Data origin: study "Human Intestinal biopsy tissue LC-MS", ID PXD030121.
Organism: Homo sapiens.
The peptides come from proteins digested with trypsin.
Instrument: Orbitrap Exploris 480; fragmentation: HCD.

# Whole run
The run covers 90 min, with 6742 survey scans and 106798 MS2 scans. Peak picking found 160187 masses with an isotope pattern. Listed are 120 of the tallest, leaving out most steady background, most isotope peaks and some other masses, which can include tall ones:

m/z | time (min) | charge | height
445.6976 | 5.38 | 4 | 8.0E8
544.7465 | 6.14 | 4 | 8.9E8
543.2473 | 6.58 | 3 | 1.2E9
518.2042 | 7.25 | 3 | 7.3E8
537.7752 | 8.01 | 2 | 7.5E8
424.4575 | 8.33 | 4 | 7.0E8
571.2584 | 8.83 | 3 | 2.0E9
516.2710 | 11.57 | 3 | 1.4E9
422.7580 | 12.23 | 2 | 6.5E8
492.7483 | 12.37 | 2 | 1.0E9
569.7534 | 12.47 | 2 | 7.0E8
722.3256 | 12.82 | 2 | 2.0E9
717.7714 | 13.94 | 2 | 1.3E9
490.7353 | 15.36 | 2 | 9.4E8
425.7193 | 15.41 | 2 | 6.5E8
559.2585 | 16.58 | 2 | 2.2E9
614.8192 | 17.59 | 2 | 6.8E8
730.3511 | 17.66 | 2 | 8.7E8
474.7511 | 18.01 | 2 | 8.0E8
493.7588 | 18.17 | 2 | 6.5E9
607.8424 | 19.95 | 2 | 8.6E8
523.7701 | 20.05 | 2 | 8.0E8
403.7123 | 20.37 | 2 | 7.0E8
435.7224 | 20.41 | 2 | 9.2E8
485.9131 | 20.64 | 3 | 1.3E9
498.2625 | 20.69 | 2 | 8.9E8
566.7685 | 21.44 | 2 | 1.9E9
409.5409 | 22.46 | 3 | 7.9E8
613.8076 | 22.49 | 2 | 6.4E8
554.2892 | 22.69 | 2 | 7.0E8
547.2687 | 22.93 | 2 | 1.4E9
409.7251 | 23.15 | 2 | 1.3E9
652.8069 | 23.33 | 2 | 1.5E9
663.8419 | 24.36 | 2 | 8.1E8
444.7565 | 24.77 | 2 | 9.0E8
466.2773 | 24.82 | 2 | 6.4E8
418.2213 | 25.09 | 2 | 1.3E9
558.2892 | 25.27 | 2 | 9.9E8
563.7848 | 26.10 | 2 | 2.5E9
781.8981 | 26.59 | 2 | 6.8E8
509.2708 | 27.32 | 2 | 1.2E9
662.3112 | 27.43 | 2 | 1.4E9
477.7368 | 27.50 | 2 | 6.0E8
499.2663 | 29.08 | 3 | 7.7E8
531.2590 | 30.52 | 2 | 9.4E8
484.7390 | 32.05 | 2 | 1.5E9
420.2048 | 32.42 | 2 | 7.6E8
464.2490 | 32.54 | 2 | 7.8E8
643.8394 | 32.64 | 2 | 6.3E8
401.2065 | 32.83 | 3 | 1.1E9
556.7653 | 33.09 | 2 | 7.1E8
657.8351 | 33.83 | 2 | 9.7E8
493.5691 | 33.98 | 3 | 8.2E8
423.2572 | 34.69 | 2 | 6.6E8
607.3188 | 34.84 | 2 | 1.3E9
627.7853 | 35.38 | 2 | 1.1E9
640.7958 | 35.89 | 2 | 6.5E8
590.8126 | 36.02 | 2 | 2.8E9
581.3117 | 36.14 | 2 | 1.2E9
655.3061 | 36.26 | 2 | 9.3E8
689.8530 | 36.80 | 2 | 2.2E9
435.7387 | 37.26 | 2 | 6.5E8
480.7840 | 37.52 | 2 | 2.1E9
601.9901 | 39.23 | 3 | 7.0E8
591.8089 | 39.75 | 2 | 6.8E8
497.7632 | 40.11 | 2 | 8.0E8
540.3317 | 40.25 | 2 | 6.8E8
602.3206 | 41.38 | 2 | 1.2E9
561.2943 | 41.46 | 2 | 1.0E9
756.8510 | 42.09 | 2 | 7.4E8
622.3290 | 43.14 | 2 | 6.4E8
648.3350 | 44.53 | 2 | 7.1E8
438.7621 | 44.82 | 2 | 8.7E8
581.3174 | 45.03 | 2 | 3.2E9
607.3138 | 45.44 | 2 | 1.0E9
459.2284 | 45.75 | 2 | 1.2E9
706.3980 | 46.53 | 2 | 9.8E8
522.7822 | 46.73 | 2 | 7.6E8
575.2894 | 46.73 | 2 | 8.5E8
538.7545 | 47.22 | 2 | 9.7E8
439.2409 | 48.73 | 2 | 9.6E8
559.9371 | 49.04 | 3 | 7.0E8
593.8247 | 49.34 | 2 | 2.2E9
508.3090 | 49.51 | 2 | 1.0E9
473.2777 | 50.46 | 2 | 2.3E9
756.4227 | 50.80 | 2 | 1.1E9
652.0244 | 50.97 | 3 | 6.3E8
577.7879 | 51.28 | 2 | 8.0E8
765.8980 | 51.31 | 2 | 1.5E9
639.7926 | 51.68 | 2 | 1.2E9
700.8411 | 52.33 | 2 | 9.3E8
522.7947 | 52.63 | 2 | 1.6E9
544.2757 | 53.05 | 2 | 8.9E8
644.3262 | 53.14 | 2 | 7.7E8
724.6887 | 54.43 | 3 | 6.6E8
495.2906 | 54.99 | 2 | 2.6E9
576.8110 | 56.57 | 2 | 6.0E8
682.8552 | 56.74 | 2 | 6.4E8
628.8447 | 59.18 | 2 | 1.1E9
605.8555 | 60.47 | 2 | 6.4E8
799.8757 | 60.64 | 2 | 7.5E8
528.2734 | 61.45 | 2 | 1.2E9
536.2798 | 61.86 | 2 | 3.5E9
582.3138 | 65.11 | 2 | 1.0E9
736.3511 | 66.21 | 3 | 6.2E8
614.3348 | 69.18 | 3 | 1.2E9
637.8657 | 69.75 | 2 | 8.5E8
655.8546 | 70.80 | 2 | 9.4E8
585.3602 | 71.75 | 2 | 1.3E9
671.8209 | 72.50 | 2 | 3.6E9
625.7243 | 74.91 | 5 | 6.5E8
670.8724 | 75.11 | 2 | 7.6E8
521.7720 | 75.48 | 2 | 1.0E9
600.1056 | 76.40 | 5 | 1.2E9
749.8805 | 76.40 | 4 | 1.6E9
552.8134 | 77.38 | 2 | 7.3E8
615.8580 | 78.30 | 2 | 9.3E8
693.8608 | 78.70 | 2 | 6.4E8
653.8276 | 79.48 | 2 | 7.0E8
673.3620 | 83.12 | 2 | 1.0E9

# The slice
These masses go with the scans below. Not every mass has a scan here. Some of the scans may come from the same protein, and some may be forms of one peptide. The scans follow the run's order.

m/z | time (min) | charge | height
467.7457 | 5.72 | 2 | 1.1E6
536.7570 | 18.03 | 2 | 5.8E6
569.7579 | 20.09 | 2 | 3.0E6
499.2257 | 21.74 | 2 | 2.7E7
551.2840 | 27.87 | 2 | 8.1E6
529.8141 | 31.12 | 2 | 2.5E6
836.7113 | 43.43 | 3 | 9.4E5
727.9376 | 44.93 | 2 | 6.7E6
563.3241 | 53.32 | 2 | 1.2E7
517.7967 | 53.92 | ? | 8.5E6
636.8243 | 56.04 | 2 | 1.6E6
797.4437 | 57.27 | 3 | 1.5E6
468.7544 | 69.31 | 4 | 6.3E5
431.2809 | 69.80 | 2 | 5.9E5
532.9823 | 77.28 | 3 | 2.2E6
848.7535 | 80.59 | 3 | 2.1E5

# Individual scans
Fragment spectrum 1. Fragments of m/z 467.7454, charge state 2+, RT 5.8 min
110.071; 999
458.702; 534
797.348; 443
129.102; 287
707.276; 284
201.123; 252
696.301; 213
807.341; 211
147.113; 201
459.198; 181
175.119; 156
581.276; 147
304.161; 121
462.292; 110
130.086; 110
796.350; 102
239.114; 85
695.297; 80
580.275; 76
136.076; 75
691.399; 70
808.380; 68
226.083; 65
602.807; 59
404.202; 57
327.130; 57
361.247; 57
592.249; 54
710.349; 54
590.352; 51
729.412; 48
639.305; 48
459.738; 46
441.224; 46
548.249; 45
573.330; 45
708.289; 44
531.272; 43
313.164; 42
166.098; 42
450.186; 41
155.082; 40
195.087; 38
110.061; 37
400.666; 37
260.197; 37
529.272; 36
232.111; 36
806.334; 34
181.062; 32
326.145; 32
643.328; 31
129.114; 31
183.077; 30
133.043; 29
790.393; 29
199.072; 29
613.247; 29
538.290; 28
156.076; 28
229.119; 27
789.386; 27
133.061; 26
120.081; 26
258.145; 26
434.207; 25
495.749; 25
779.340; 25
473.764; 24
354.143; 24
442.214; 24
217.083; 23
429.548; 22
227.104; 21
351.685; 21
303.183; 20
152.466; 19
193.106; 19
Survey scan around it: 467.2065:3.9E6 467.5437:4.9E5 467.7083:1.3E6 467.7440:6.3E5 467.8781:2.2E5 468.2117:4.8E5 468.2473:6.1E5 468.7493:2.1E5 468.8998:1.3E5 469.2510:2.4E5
Annotation:
ion	m/z
y1 +K	147.113
y2 +I	260.197
y3 +T	361.247
y4 +T	462.292
y5 +Q	590.352
y6 +T	691.399
y1-H2O	129.102
y1-NH3	130.086
y5-NH3	573.330
b2-H2O	226.083
b3-H2O	327.130
Ranked matches:
* ENTQTTIK, probability 0.90

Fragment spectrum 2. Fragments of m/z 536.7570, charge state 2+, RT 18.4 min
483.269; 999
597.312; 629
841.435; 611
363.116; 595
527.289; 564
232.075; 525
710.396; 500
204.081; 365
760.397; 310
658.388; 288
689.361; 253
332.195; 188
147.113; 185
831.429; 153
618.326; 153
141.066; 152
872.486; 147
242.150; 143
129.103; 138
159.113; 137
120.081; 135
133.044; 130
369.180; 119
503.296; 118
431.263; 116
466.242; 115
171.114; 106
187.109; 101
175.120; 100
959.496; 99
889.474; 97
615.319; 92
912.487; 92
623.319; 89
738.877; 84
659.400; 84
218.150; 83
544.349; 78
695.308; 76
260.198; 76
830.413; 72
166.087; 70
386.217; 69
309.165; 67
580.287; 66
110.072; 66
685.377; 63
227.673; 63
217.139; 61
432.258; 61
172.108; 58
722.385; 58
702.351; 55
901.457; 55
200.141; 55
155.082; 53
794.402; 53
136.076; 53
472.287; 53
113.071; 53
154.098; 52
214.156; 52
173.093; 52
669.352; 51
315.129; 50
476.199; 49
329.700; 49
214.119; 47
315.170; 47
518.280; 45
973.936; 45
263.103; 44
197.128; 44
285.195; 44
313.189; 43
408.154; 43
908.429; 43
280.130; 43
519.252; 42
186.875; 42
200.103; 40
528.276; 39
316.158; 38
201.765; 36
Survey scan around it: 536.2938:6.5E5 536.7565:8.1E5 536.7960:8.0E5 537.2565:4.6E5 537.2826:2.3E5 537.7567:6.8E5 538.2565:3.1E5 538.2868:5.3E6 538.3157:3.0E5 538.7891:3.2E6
Annotation:
ion	m/z
y1 +R	175.120
y3 +PN	386.217
y4 +P	483.269
y5 +N	597.312
y6 +L	710.396
y7 +M	841.435
b2 +C[Carbamidomethyl]A	232.075
b3 +M	363.116
b4 +L	476.199
y4-NH3	466.242
y5-NH3	580.287
a1	133.044
a2	204.081
Ranked matches:
* C[Carbamidomethyl]AMLNPPNR, probability 0.99
Another precursor seems to contribute: QADVNLVNAK, 2+, precursor 536.29. Ions: y1 147.113, b2 200.103, y2 218.150, b3 315.129, y3 332.195, y4 431.263, y5 544.349, y6 658.388, y8 872.486

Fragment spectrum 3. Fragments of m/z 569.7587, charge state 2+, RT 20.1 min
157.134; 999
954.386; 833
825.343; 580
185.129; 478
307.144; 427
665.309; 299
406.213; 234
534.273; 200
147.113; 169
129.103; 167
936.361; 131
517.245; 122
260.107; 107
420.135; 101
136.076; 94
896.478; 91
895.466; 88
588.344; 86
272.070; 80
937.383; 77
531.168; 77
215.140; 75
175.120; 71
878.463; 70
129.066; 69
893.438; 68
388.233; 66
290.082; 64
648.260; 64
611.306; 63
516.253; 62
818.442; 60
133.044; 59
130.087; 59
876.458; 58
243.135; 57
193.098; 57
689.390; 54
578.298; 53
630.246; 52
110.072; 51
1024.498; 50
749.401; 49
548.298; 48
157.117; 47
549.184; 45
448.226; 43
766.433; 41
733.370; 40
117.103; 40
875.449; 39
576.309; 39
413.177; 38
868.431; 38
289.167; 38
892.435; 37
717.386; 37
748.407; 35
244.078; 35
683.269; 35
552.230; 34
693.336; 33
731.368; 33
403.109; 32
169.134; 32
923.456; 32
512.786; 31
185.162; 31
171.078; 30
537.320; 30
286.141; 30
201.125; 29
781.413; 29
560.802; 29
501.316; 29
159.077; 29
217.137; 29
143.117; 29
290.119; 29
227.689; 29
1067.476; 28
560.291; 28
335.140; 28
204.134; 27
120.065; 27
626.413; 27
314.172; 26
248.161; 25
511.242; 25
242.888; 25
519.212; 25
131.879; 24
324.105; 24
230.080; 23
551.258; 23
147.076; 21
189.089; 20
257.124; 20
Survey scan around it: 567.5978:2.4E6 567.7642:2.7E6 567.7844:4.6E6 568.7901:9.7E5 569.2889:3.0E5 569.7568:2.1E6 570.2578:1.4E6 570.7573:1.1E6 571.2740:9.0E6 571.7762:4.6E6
Annotation:
ion	m/z
y1 +K	147.113
y2 +C[Carbamidomethyl]	307.144
y3 +V	406.213
y4 +Q	534.273
y5 +M	665.309
y6 +C[Carbamidomethyl]	825.343
y6(2+)	413.177
y7 +E	954.386
y8 +L	1067.476
b2 +AL	185.129
b3 +E	314.172
y1-H2O	129.103
y1-NH3	130.087
y2-NH3	290.119
y4-NH3	517.245
a2	157.134
LE-CO internal	215.140
LE internal	243.135
MQ internal	260.107
EC[Carbamidomethyl]-H2O internal	272.070
EC[Carbamidomethyl] internal	290.082
C[Carbamidomethyl]MQ internal	420.135
EC[Carbamidomethyl]MQ internal	549.184
C(cam) immonium	133.044
Ranked matches:
* ALEC[Carbamidomethyl]MQVC[Carbamidomethyl]K, probability 0.99

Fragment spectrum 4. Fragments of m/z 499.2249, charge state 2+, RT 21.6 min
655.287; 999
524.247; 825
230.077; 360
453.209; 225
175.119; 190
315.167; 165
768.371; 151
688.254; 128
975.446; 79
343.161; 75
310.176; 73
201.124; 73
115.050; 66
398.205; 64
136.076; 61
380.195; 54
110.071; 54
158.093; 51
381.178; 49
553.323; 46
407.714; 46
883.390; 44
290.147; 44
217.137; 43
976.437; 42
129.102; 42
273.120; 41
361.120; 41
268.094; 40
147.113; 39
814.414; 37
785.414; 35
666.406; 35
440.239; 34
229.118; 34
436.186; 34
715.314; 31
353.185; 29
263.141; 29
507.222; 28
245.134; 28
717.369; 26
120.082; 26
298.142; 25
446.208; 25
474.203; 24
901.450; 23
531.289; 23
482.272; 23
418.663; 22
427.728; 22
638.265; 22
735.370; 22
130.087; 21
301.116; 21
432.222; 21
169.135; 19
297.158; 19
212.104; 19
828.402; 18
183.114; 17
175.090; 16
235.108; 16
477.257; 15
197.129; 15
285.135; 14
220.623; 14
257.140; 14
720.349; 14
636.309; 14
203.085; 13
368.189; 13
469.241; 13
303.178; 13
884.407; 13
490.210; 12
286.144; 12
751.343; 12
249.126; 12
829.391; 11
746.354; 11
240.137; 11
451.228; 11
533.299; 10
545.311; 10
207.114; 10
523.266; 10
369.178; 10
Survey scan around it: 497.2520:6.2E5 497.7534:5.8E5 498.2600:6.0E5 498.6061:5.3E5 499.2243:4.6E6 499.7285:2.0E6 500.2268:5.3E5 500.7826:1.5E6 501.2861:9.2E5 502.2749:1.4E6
Annotation:
ion	m/z
y1 +R	175.119
y2 +D	290.147
y3 +Y	453.209
y4 +A	524.247
y5 +M	655.287
y6 +L	768.371
y7 +D	883.390
b2 +GG	115.050
b3 +D	230.077
b4 +L	343.161
b5 +M	474.203
y1-NH3	158.093
y2-NH3	273.120
y3-NH3	436.186
y4-NH3	507.222
y5-NH3	638.265
y6-NH3	751.343
a4	315.167
a5	446.208
MA-CO internal	175.090
DL-CO internal	201.124
MA internal	203.085
AY-CO internal	207.114
LM-CO internal	217.137
DL internal	229.118
AY internal	235.108
LM internal	245.134
Y immonium	136.076
Ranked matches:
* GGDLMAYDR, probability 0.99

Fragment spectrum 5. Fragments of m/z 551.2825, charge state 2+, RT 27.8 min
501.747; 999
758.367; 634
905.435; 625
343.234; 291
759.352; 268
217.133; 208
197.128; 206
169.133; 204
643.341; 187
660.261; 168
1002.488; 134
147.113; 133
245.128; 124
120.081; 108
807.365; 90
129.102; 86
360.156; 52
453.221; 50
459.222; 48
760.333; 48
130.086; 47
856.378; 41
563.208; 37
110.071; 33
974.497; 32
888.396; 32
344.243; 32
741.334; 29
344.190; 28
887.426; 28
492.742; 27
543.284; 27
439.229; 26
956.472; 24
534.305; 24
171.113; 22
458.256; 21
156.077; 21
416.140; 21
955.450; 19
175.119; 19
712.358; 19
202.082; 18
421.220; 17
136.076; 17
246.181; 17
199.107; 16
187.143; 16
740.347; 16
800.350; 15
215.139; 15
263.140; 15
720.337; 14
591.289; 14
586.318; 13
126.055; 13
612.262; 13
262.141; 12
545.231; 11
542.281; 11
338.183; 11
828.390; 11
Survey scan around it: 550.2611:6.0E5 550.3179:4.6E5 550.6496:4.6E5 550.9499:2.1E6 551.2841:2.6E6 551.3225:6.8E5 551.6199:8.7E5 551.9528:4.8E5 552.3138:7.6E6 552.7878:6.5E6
Annotation:
ion	m/z
y1 +K	147.113
y2 +V	246.181
y3 +P	343.234
y4 +D	458.256
y5 +Q	586.318
y6 +G	643.341
y7 +N[Deamidated]	758.367
y8 +F	905.435
y8(2+)	453.221
y9 +P	1002.488
y9(2+)	501.747
b2 +VP	197.128
b4 +FN[Deamidated]	459.222
b8	856.378
b9 +V	955.450
y1-H2O	129.102
y1-NH3	130.086
y8-H2O	887.426
y9-H2O(2+)	492.742
a2	169.133
a8	828.390
parent-H2O(2+)	542.281
PF-CO internal	217.133
PF internal	245.128
PFN[Deamidated] internal	360.156
N[Deamidated]GQD internal	416.140
PFN[Deamidated]GQ internal	545.231
PFN[Deamidated]GQD internal	660.261
F immonium	120.081
Ranked matches:
* VPFN[Deamidated]GQDPVK, probability 0.99

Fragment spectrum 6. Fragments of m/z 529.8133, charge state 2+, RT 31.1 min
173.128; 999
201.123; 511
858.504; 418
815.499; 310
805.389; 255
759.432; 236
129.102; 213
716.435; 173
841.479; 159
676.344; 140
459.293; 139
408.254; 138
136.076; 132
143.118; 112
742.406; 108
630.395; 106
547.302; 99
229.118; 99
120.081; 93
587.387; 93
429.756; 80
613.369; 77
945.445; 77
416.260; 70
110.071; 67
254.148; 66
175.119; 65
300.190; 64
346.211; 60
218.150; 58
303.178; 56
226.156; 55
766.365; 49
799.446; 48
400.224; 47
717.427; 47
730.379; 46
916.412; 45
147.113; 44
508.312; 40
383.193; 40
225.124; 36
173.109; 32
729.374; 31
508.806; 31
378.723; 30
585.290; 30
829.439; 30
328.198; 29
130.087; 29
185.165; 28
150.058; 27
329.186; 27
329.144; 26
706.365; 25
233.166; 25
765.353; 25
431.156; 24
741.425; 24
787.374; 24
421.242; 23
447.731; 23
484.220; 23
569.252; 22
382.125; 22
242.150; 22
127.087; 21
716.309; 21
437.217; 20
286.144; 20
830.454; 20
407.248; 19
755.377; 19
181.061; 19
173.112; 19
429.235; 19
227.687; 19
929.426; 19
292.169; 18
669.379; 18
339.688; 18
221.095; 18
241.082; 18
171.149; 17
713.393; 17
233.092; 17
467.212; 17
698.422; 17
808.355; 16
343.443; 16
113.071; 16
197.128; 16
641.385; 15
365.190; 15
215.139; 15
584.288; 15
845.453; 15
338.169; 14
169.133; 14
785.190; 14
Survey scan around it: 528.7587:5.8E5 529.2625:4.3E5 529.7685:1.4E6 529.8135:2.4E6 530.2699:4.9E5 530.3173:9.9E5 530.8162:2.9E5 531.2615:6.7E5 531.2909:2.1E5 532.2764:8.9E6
Annotation:
ion	m/z
y1 +K	147.113
y2 +A	218.150
y3 +Q	346.211
y4 +I	459.293
y5 +K[Carbamyl]	630.395
y6 +E	759.432
y7 +V	858.504
y7(2+)	429.756
b2 +SI	201.123
b3 +V	300.190
b4 +E	429.235
b7 +K[Carbamyl]IQ	841.479
b7(2+)	421.242
y1-H2O	129.102
y1-NH3	130.087
y3-H2O	328.198
y3-NH3	329.186
y5-NH3	613.369
y6-H2O	741.425
y6-NH3	742.406
a2	173.128
VE internal	229.118
IQ internal	242.150
Ranked matches:
* SIVEK[Carbamyl]IQAK, probability 0.90

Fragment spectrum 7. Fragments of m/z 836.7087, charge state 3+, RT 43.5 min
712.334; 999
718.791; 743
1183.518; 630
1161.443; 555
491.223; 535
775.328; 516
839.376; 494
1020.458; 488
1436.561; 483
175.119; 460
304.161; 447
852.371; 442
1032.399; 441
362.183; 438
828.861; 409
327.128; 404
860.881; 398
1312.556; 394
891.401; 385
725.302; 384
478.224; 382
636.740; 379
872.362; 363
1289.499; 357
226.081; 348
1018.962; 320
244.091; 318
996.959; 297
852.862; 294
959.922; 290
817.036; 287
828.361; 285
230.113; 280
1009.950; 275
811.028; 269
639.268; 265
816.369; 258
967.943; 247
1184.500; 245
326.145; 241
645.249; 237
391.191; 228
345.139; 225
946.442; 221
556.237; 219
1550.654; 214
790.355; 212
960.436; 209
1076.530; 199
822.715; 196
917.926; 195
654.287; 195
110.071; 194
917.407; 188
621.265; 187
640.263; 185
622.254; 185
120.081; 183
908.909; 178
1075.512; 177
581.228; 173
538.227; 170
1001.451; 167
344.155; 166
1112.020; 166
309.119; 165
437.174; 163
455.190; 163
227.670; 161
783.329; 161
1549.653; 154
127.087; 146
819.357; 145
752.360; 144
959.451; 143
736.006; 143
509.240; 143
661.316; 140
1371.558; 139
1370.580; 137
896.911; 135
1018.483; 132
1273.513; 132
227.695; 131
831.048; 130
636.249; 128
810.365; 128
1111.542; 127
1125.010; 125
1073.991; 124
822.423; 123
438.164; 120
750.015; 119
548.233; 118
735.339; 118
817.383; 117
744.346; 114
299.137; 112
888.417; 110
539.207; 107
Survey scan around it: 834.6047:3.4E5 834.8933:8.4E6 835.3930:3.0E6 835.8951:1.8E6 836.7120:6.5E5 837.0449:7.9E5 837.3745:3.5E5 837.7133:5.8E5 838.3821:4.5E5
Annotation:
ion	m/z
y1 +R	175.119
y3 +TD	391.191
y4 +S	478.224
y6 +PH	712.334
y7 +C[Carbamidomethyl]	872.362
y8 +C[Carbamidomethyl]	1032.399
y9 +E	1161.443
y9(2+)	581.228
y10 +Q	1289.499
y10(2+)	645.249
y11 +F	1436.561
y11(2+)	718.791
y12 +L	1549.653
y12(2+)	775.328
y13(2+) +K[Carbamyl]	860.881
y14(2+) +I	917.407
y15(2+) +T	967.943
y16(2+) +T	1018.483
b2 +EN	244.091
b3 +T	345.139
y5-H2O(2+)	299.137
y10-H2O(2+)	636.249
y10-NH3(2+)	636.740
y13-NH3(2+)	852.371
y14-NH3(2+)	908.909
y16-NH3(2+)	1009.950
y17-NH3(2+)	1073.991
b2-H2O	226.081
b3-H2O	327.128
b4-H2O	455.190
b5-H2O	556.237
b13-NH3(2+)	810.365
parent-NH3(3+)	831.048
TQ internal	230.113
HST internal	326.145
NTQ internal	344.155
PHSTD internal	538.227
H immonium	110.071
F immonium	120.081
y12+i	1550.654
Ranked matches:
* ENTQTTIK[Carbamyl]LFQEC[Carbamidomethyl]C[Carbamidomethyl]PHSTDR, probability 0.90

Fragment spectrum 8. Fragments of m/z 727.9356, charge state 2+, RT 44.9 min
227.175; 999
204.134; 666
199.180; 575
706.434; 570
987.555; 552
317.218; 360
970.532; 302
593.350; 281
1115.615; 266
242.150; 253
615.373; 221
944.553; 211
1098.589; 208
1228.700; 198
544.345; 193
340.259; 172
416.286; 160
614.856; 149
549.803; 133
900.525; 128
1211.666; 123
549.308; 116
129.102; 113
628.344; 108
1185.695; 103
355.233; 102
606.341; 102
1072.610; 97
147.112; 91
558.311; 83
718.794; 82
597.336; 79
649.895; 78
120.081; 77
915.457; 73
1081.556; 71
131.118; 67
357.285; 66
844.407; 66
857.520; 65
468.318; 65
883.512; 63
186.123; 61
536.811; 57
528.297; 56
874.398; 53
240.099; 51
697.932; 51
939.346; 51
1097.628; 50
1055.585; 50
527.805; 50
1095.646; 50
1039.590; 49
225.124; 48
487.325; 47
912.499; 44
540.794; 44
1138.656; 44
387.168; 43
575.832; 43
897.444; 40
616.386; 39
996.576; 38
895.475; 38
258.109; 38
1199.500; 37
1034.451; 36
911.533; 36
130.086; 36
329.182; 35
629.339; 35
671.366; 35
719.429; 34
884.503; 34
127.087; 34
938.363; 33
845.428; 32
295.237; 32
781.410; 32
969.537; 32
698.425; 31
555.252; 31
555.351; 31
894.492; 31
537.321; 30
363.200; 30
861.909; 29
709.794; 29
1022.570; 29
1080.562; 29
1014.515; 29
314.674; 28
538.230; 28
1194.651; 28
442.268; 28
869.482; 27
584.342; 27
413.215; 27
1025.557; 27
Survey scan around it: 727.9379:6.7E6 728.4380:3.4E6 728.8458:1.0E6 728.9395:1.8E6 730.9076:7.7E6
Annotation:
ion	m/z
y1 +K	147.112
y2 +G	204.134
y3 +I	317.218
y4 +V	416.286
y5 +A	487.325
y6 +G	544.345
y9 +K[Carbamyl]NA	900.525
y10 +S	987.555
y11 +Q	1115.615
y11(2+)	558.311
y12 +L	1228.700
y12(2+)	614.856
b2 +IL	227.175
b3 +L	340.259
b4 +Q	468.318
b5 +S	555.351
b8 +K[Carbamyl]NA	911.533
b10 +GA	1039.590
b11 +V	1138.656
y1-H2O	129.102
y1-NH3	130.086
y2-H2O	186.123
y10-H2O	969.537
y10-NH3	970.532
y11-NH3	1098.589
y11-H2O(2+)	549.308
y11-NH3(2+)	549.803
y12-NH3	1211.666
y12-NH3(2+)	606.341
b10-NH3	1022.570
a2	199.180
parent-NH3(2+)	719.429
LQ internal	242.150
LQS internal	329.182
LLQ internal	355.233
LLQS internal	442.268
Ranked matches:
* ILLQSK[Carbamyl]NAGAVIGK, probability 0.85

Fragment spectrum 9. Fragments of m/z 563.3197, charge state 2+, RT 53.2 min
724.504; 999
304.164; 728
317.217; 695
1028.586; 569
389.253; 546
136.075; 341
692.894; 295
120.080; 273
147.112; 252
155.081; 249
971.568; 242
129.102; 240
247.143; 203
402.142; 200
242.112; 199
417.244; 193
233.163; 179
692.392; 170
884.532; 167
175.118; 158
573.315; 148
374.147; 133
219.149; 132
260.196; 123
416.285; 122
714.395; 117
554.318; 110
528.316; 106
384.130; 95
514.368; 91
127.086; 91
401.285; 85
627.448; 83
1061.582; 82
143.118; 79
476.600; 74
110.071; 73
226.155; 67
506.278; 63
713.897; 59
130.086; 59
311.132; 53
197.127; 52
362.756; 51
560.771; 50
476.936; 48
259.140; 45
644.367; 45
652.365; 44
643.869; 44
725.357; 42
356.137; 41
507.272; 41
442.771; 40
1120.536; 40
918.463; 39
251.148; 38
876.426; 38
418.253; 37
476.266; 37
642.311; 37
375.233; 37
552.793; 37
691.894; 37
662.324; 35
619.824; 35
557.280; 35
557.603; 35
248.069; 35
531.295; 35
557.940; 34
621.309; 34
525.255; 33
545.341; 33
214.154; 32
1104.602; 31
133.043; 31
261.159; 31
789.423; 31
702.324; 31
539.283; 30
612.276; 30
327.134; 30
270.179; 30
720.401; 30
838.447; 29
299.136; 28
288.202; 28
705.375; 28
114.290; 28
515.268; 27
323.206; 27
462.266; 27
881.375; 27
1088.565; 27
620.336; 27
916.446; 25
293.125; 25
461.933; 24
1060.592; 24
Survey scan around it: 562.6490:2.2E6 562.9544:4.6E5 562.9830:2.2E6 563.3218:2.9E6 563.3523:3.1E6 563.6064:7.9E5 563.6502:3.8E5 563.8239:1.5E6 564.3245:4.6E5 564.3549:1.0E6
Annotation:
ion	m/z
y1 +R	175.118
y2 +I	288.202
y3 +L	401.285
y4 +I	514.368
y5 +I	627.448
y6 +P	724.504
y6(2+)	362.756
y7 +C[Carbamidomethyl]	884.532
y7(2+)	442.771
y8 +S	971.568
y9 +G	1028.586
b2 +PG	155.081
b3 +S	242.112
b4 +C[Carbamidomethyl]	402.142
b6 +PI	612.276
b7 +I	725.357
b8 +L	838.447
b4-H2O	384.130
a2	127.086
a4	374.147
parent-H2O(2+)	554.318
C(cam) immonium	133.043
Ranked matches:
* PGSC[Carbamidomethyl]PIILIR, probability 0.90

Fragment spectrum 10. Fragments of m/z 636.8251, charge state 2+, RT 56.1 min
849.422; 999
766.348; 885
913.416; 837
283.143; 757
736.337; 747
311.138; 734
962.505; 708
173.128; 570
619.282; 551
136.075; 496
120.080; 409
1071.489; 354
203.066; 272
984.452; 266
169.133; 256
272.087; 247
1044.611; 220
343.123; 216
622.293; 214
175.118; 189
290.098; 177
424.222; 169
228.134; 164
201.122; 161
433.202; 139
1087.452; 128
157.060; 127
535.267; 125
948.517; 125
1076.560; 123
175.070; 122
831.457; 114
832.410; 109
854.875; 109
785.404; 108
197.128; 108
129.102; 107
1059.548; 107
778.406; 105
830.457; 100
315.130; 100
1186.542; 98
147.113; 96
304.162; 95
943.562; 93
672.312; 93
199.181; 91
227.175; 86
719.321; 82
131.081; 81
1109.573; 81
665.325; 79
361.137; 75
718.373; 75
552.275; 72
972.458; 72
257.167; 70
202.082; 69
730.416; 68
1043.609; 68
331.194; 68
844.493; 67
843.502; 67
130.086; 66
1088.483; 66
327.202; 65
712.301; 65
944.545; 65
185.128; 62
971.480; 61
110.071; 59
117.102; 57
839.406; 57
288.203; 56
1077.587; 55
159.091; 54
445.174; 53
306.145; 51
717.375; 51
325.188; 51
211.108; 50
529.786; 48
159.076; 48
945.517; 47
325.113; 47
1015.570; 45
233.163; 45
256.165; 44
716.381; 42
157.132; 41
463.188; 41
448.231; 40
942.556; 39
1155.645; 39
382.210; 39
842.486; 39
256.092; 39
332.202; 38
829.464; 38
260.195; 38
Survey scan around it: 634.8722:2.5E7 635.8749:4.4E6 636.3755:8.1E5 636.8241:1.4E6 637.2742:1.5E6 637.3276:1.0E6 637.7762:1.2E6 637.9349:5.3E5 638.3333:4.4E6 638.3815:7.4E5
Annotation:
ion	m/z
y1 +R	175.118
y2 +L	288.203
y3 +C[Carbamidomethyl]	448.231
y4 +S	535.267
y5 +S	622.293
y6 +N	736.337
y7 +L	849.422
y8 +I	962.505
y9 +F	1109.573
b2 +YF	311.138
b3 +I	424.222
a2	283.143
F immonium	120.080
Y immonium	136.075
Ranked matches:
* YFILNSSC[Carbamidomethyl]LR, probability 0.99
Another precursor seems to contribute: SDSAFFWEER, 2+, precursor 637.28. Ions: b2 203.066, b3 290.098, y2 304.162, b4 361.137, y3 433.202, y4 619.282, y5 766.348, y6 913.416, y7 984.452, y8 1071.489

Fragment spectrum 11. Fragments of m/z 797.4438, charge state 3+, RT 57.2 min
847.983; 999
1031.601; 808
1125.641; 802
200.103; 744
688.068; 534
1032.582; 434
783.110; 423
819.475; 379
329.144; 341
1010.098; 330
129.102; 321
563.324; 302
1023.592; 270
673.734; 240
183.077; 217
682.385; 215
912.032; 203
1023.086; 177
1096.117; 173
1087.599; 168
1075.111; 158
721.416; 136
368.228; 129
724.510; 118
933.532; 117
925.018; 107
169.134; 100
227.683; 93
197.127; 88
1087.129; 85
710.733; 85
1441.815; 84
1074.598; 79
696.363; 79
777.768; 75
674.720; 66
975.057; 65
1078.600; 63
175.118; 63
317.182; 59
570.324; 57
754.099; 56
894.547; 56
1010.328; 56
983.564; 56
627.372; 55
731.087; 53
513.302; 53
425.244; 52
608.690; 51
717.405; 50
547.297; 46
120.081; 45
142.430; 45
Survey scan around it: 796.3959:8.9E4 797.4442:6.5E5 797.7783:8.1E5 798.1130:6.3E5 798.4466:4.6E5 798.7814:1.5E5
Annotation:
ion	m/z
y1 +R	175.118
y6	724.510
y10	1125.641
y10(2+)	563.324
y11(2+) +K	627.372
y13 +ST	1441.815
y13(2+)	721.416
y15(2+) +PV	819.475
y16(2+) +G	847.983
y17(2+) +K[Carbamyl]	933.532
y19(2+) +PV	1031.601
y19(3+)	688.068
y20(2+) +E	1096.117
b2 +AQ	200.103
b3 +E	329.144
b6 +PVK[Carbamyl]	696.363
y17-NH3(2+)	925.018
y19-NH3(2+)	1023.086
y20-NH3(2+)	1087.599
b2-NH3	183.077
PV-CO internal	169.134
PV internal	197.127
STK internal	317.182
PVK[Carbamyl] internal	368.228
PVSTK internal	513.302
y19-NH3(2+)+i	1023.592
Ranked matches:
* AQEPVK[Carbamyl]GPVSTKPGSC[Carbamidomethyl]PIILIR, probability 0.35

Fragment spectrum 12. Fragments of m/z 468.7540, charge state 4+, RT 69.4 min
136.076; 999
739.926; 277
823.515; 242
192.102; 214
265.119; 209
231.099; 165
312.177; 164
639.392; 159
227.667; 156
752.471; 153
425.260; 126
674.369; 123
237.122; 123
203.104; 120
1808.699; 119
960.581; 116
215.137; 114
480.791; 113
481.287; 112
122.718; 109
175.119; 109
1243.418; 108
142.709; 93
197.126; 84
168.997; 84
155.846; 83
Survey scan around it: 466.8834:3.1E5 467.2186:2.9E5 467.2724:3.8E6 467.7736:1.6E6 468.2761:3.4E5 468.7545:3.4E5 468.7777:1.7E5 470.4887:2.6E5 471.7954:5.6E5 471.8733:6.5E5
Annotation:
ion	m/z
y1 +R	175.119
y2 +H	312.177
y3 +L	425.260
y5 +TL	639.392
y6 +L	752.471
y7 +A	823.515
y8 +H	960.581
y8(2+)	480.791
y12(2+)	739.926
b2 +YT	265.119
y11-H2O(2+)	674.369
a2	237.122
TE-CO internal	203.104
LT internal	215.137
TE internal	231.099
Y immonium	136.076
Ranked matches:
* YTELEYIHALTLLHR, probability 0.99

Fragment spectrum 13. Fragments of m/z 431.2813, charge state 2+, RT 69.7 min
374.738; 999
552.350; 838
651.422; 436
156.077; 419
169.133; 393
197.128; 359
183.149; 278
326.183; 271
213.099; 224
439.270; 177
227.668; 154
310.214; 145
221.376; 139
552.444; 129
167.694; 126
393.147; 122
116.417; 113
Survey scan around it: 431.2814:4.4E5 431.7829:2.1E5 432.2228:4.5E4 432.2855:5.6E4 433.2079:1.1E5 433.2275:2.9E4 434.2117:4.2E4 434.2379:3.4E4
Annotation:
ion	m/z
y3 +HGL	326.183
y4 +L	439.270
y5 +I	552.350
b3 +VLP	310.214
Ranked matches:
* VLPILHGL, probability 0.35
* VPLILHGL, probability 0.10
The order of two neighbouring residues is in doubt.

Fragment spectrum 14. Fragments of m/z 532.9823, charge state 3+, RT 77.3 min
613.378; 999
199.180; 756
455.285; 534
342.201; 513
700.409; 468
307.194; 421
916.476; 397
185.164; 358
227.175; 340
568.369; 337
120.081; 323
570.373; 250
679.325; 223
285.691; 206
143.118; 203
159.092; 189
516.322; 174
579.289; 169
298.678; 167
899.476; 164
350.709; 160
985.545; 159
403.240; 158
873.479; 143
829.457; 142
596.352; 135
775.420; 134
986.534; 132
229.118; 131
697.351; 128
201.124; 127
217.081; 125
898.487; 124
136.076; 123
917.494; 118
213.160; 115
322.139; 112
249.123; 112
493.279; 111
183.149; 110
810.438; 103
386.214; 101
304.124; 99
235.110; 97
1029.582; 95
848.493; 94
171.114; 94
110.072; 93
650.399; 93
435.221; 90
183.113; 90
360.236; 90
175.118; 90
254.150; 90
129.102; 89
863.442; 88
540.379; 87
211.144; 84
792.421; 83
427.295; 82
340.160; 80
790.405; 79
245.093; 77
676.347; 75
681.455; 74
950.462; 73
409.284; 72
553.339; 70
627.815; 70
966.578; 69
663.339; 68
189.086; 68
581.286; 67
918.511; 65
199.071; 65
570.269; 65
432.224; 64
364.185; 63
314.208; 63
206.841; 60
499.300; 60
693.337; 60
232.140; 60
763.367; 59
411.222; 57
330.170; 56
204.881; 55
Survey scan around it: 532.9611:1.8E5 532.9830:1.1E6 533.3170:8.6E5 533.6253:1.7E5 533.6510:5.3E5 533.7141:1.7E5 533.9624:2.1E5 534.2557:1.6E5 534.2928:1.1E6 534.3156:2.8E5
Annotation:
ion	m/z
y1 +R	175.118
y2 +G	232.140
y3 +K[Carbamyl]	403.240
y4 +I	516.322
y5 +P	613.378
y5(2+)	307.194
y6 +S	700.409
y6(2+)	350.709
y7 +E	829.457
y8 +S	916.476
y9 +I	1029.582
b2 +II	227.175
b4 +LD	455.285
b5 +L	568.369
b6 +I	681.455
y3-NH3	386.214
y4-NH3	499.300
y5-NH3	596.352
y5-NH3(2+)	298.678
y6-NH3(2+)	342.201
y8-H2O	898.487
a2	199.180
a5	540.379
IS-H2O internal	183.113
PI-CO internal	183.149
SE-CO internal	189.086
SE-H2O internal	199.071
IS internal	201.124
PI internal	211.144
SE internal	217.081
LD internal	229.118
LIS internal	314.208
Ranked matches:
* IILDLISESPIK[Carbamyl]GR, probability 0.90

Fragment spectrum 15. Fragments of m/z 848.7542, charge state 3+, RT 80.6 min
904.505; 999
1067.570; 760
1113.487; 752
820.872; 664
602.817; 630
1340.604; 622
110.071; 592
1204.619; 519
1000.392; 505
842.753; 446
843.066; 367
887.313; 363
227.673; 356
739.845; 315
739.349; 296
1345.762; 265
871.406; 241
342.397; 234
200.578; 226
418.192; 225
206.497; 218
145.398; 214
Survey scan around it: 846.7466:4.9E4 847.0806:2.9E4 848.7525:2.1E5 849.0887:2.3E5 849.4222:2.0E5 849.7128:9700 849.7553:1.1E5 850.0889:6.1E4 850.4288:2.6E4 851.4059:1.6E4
Annotation:
ion	m/z
y8	904.505
y9 +Y	1067.570
y10 +H	1204.619
y10(2+)	602.817
b7	887.313
b8 +L	1000.392
b9 +I	1113.487
b11 +VQ	1340.604
b12(2+) +H	739.349
b13(2+) +Y	820.872
b14(2+) +T	871.406
parent-H2O(3+)	842.753
parent-NH3(3+)	843.066
H immonium	110.071
b12(2+)+i	739.845
Ranked matches:
* C[Pyro-carbamidomethyl]DRDLDELIVQHYTELTTAIR, probability 0.35

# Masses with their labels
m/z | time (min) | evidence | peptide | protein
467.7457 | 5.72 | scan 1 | ENTQTTIK | HNRNPK
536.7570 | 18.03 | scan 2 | C[Carbamidomethyl]AMLNPPNR | PI3
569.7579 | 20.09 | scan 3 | ALEC[Carbamidomethyl]MQVC[Carbamidomethyl]K | SDSL
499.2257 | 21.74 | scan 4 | GGDLMAYDR | HNRNPK
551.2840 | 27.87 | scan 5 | VPFN[Deamidated]GQDPVK | PI3
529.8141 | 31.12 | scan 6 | SIVEK[Carbamyl]IQAK | RTN3
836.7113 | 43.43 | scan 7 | ENTQTTIK[Carbamyl]LFQEC[Carbamidomethyl]C[Carbamidomethyl]PHSTDR | HNRNPK
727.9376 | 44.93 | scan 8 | ILLQSK[Carbamyl]NAGAVIGK | HNRNPK
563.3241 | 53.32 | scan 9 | PGSC[Carbamidomethyl]PIILIR | PI3
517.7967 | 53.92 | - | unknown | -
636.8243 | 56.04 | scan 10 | YFILNSSC[Carbamidomethyl]LR | ARAP1
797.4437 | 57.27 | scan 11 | AQEPVK[Carbamyl]GPVSTKPGSC[Carbamidomethyl]PIILIR (only a guess) | PI3, if the peptide is right
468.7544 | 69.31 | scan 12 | YTELEYIHALTLLHR | EXOC4
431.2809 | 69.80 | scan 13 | VLPILHGL (only a guess) | ARAP1, if the peptide is right
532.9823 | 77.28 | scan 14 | IILDLISESPIK[Carbamyl]GR | HNRNPK
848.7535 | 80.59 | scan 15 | C[Pyro-carbamidomethyl]DRDLDELIVQHYTELTTAIR (only a guess) | EXOC4, if the peptide is right

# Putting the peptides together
- Scans 1, 4, 7, 8 and 14: 5 peptides of Heterogeneous nuclear ribonucleoprotein K (HNRNPK, P61978). These scans cover residues 47-60, 172-191, 208-221 and 317-325 of its 463 residues.
- Scans 2, 5 and 9: 3 peptides of Elafin (PI3, P19957). These scans cover residues 39-48 and 73-91 of its 117 residues. Scan 11 may belong here too.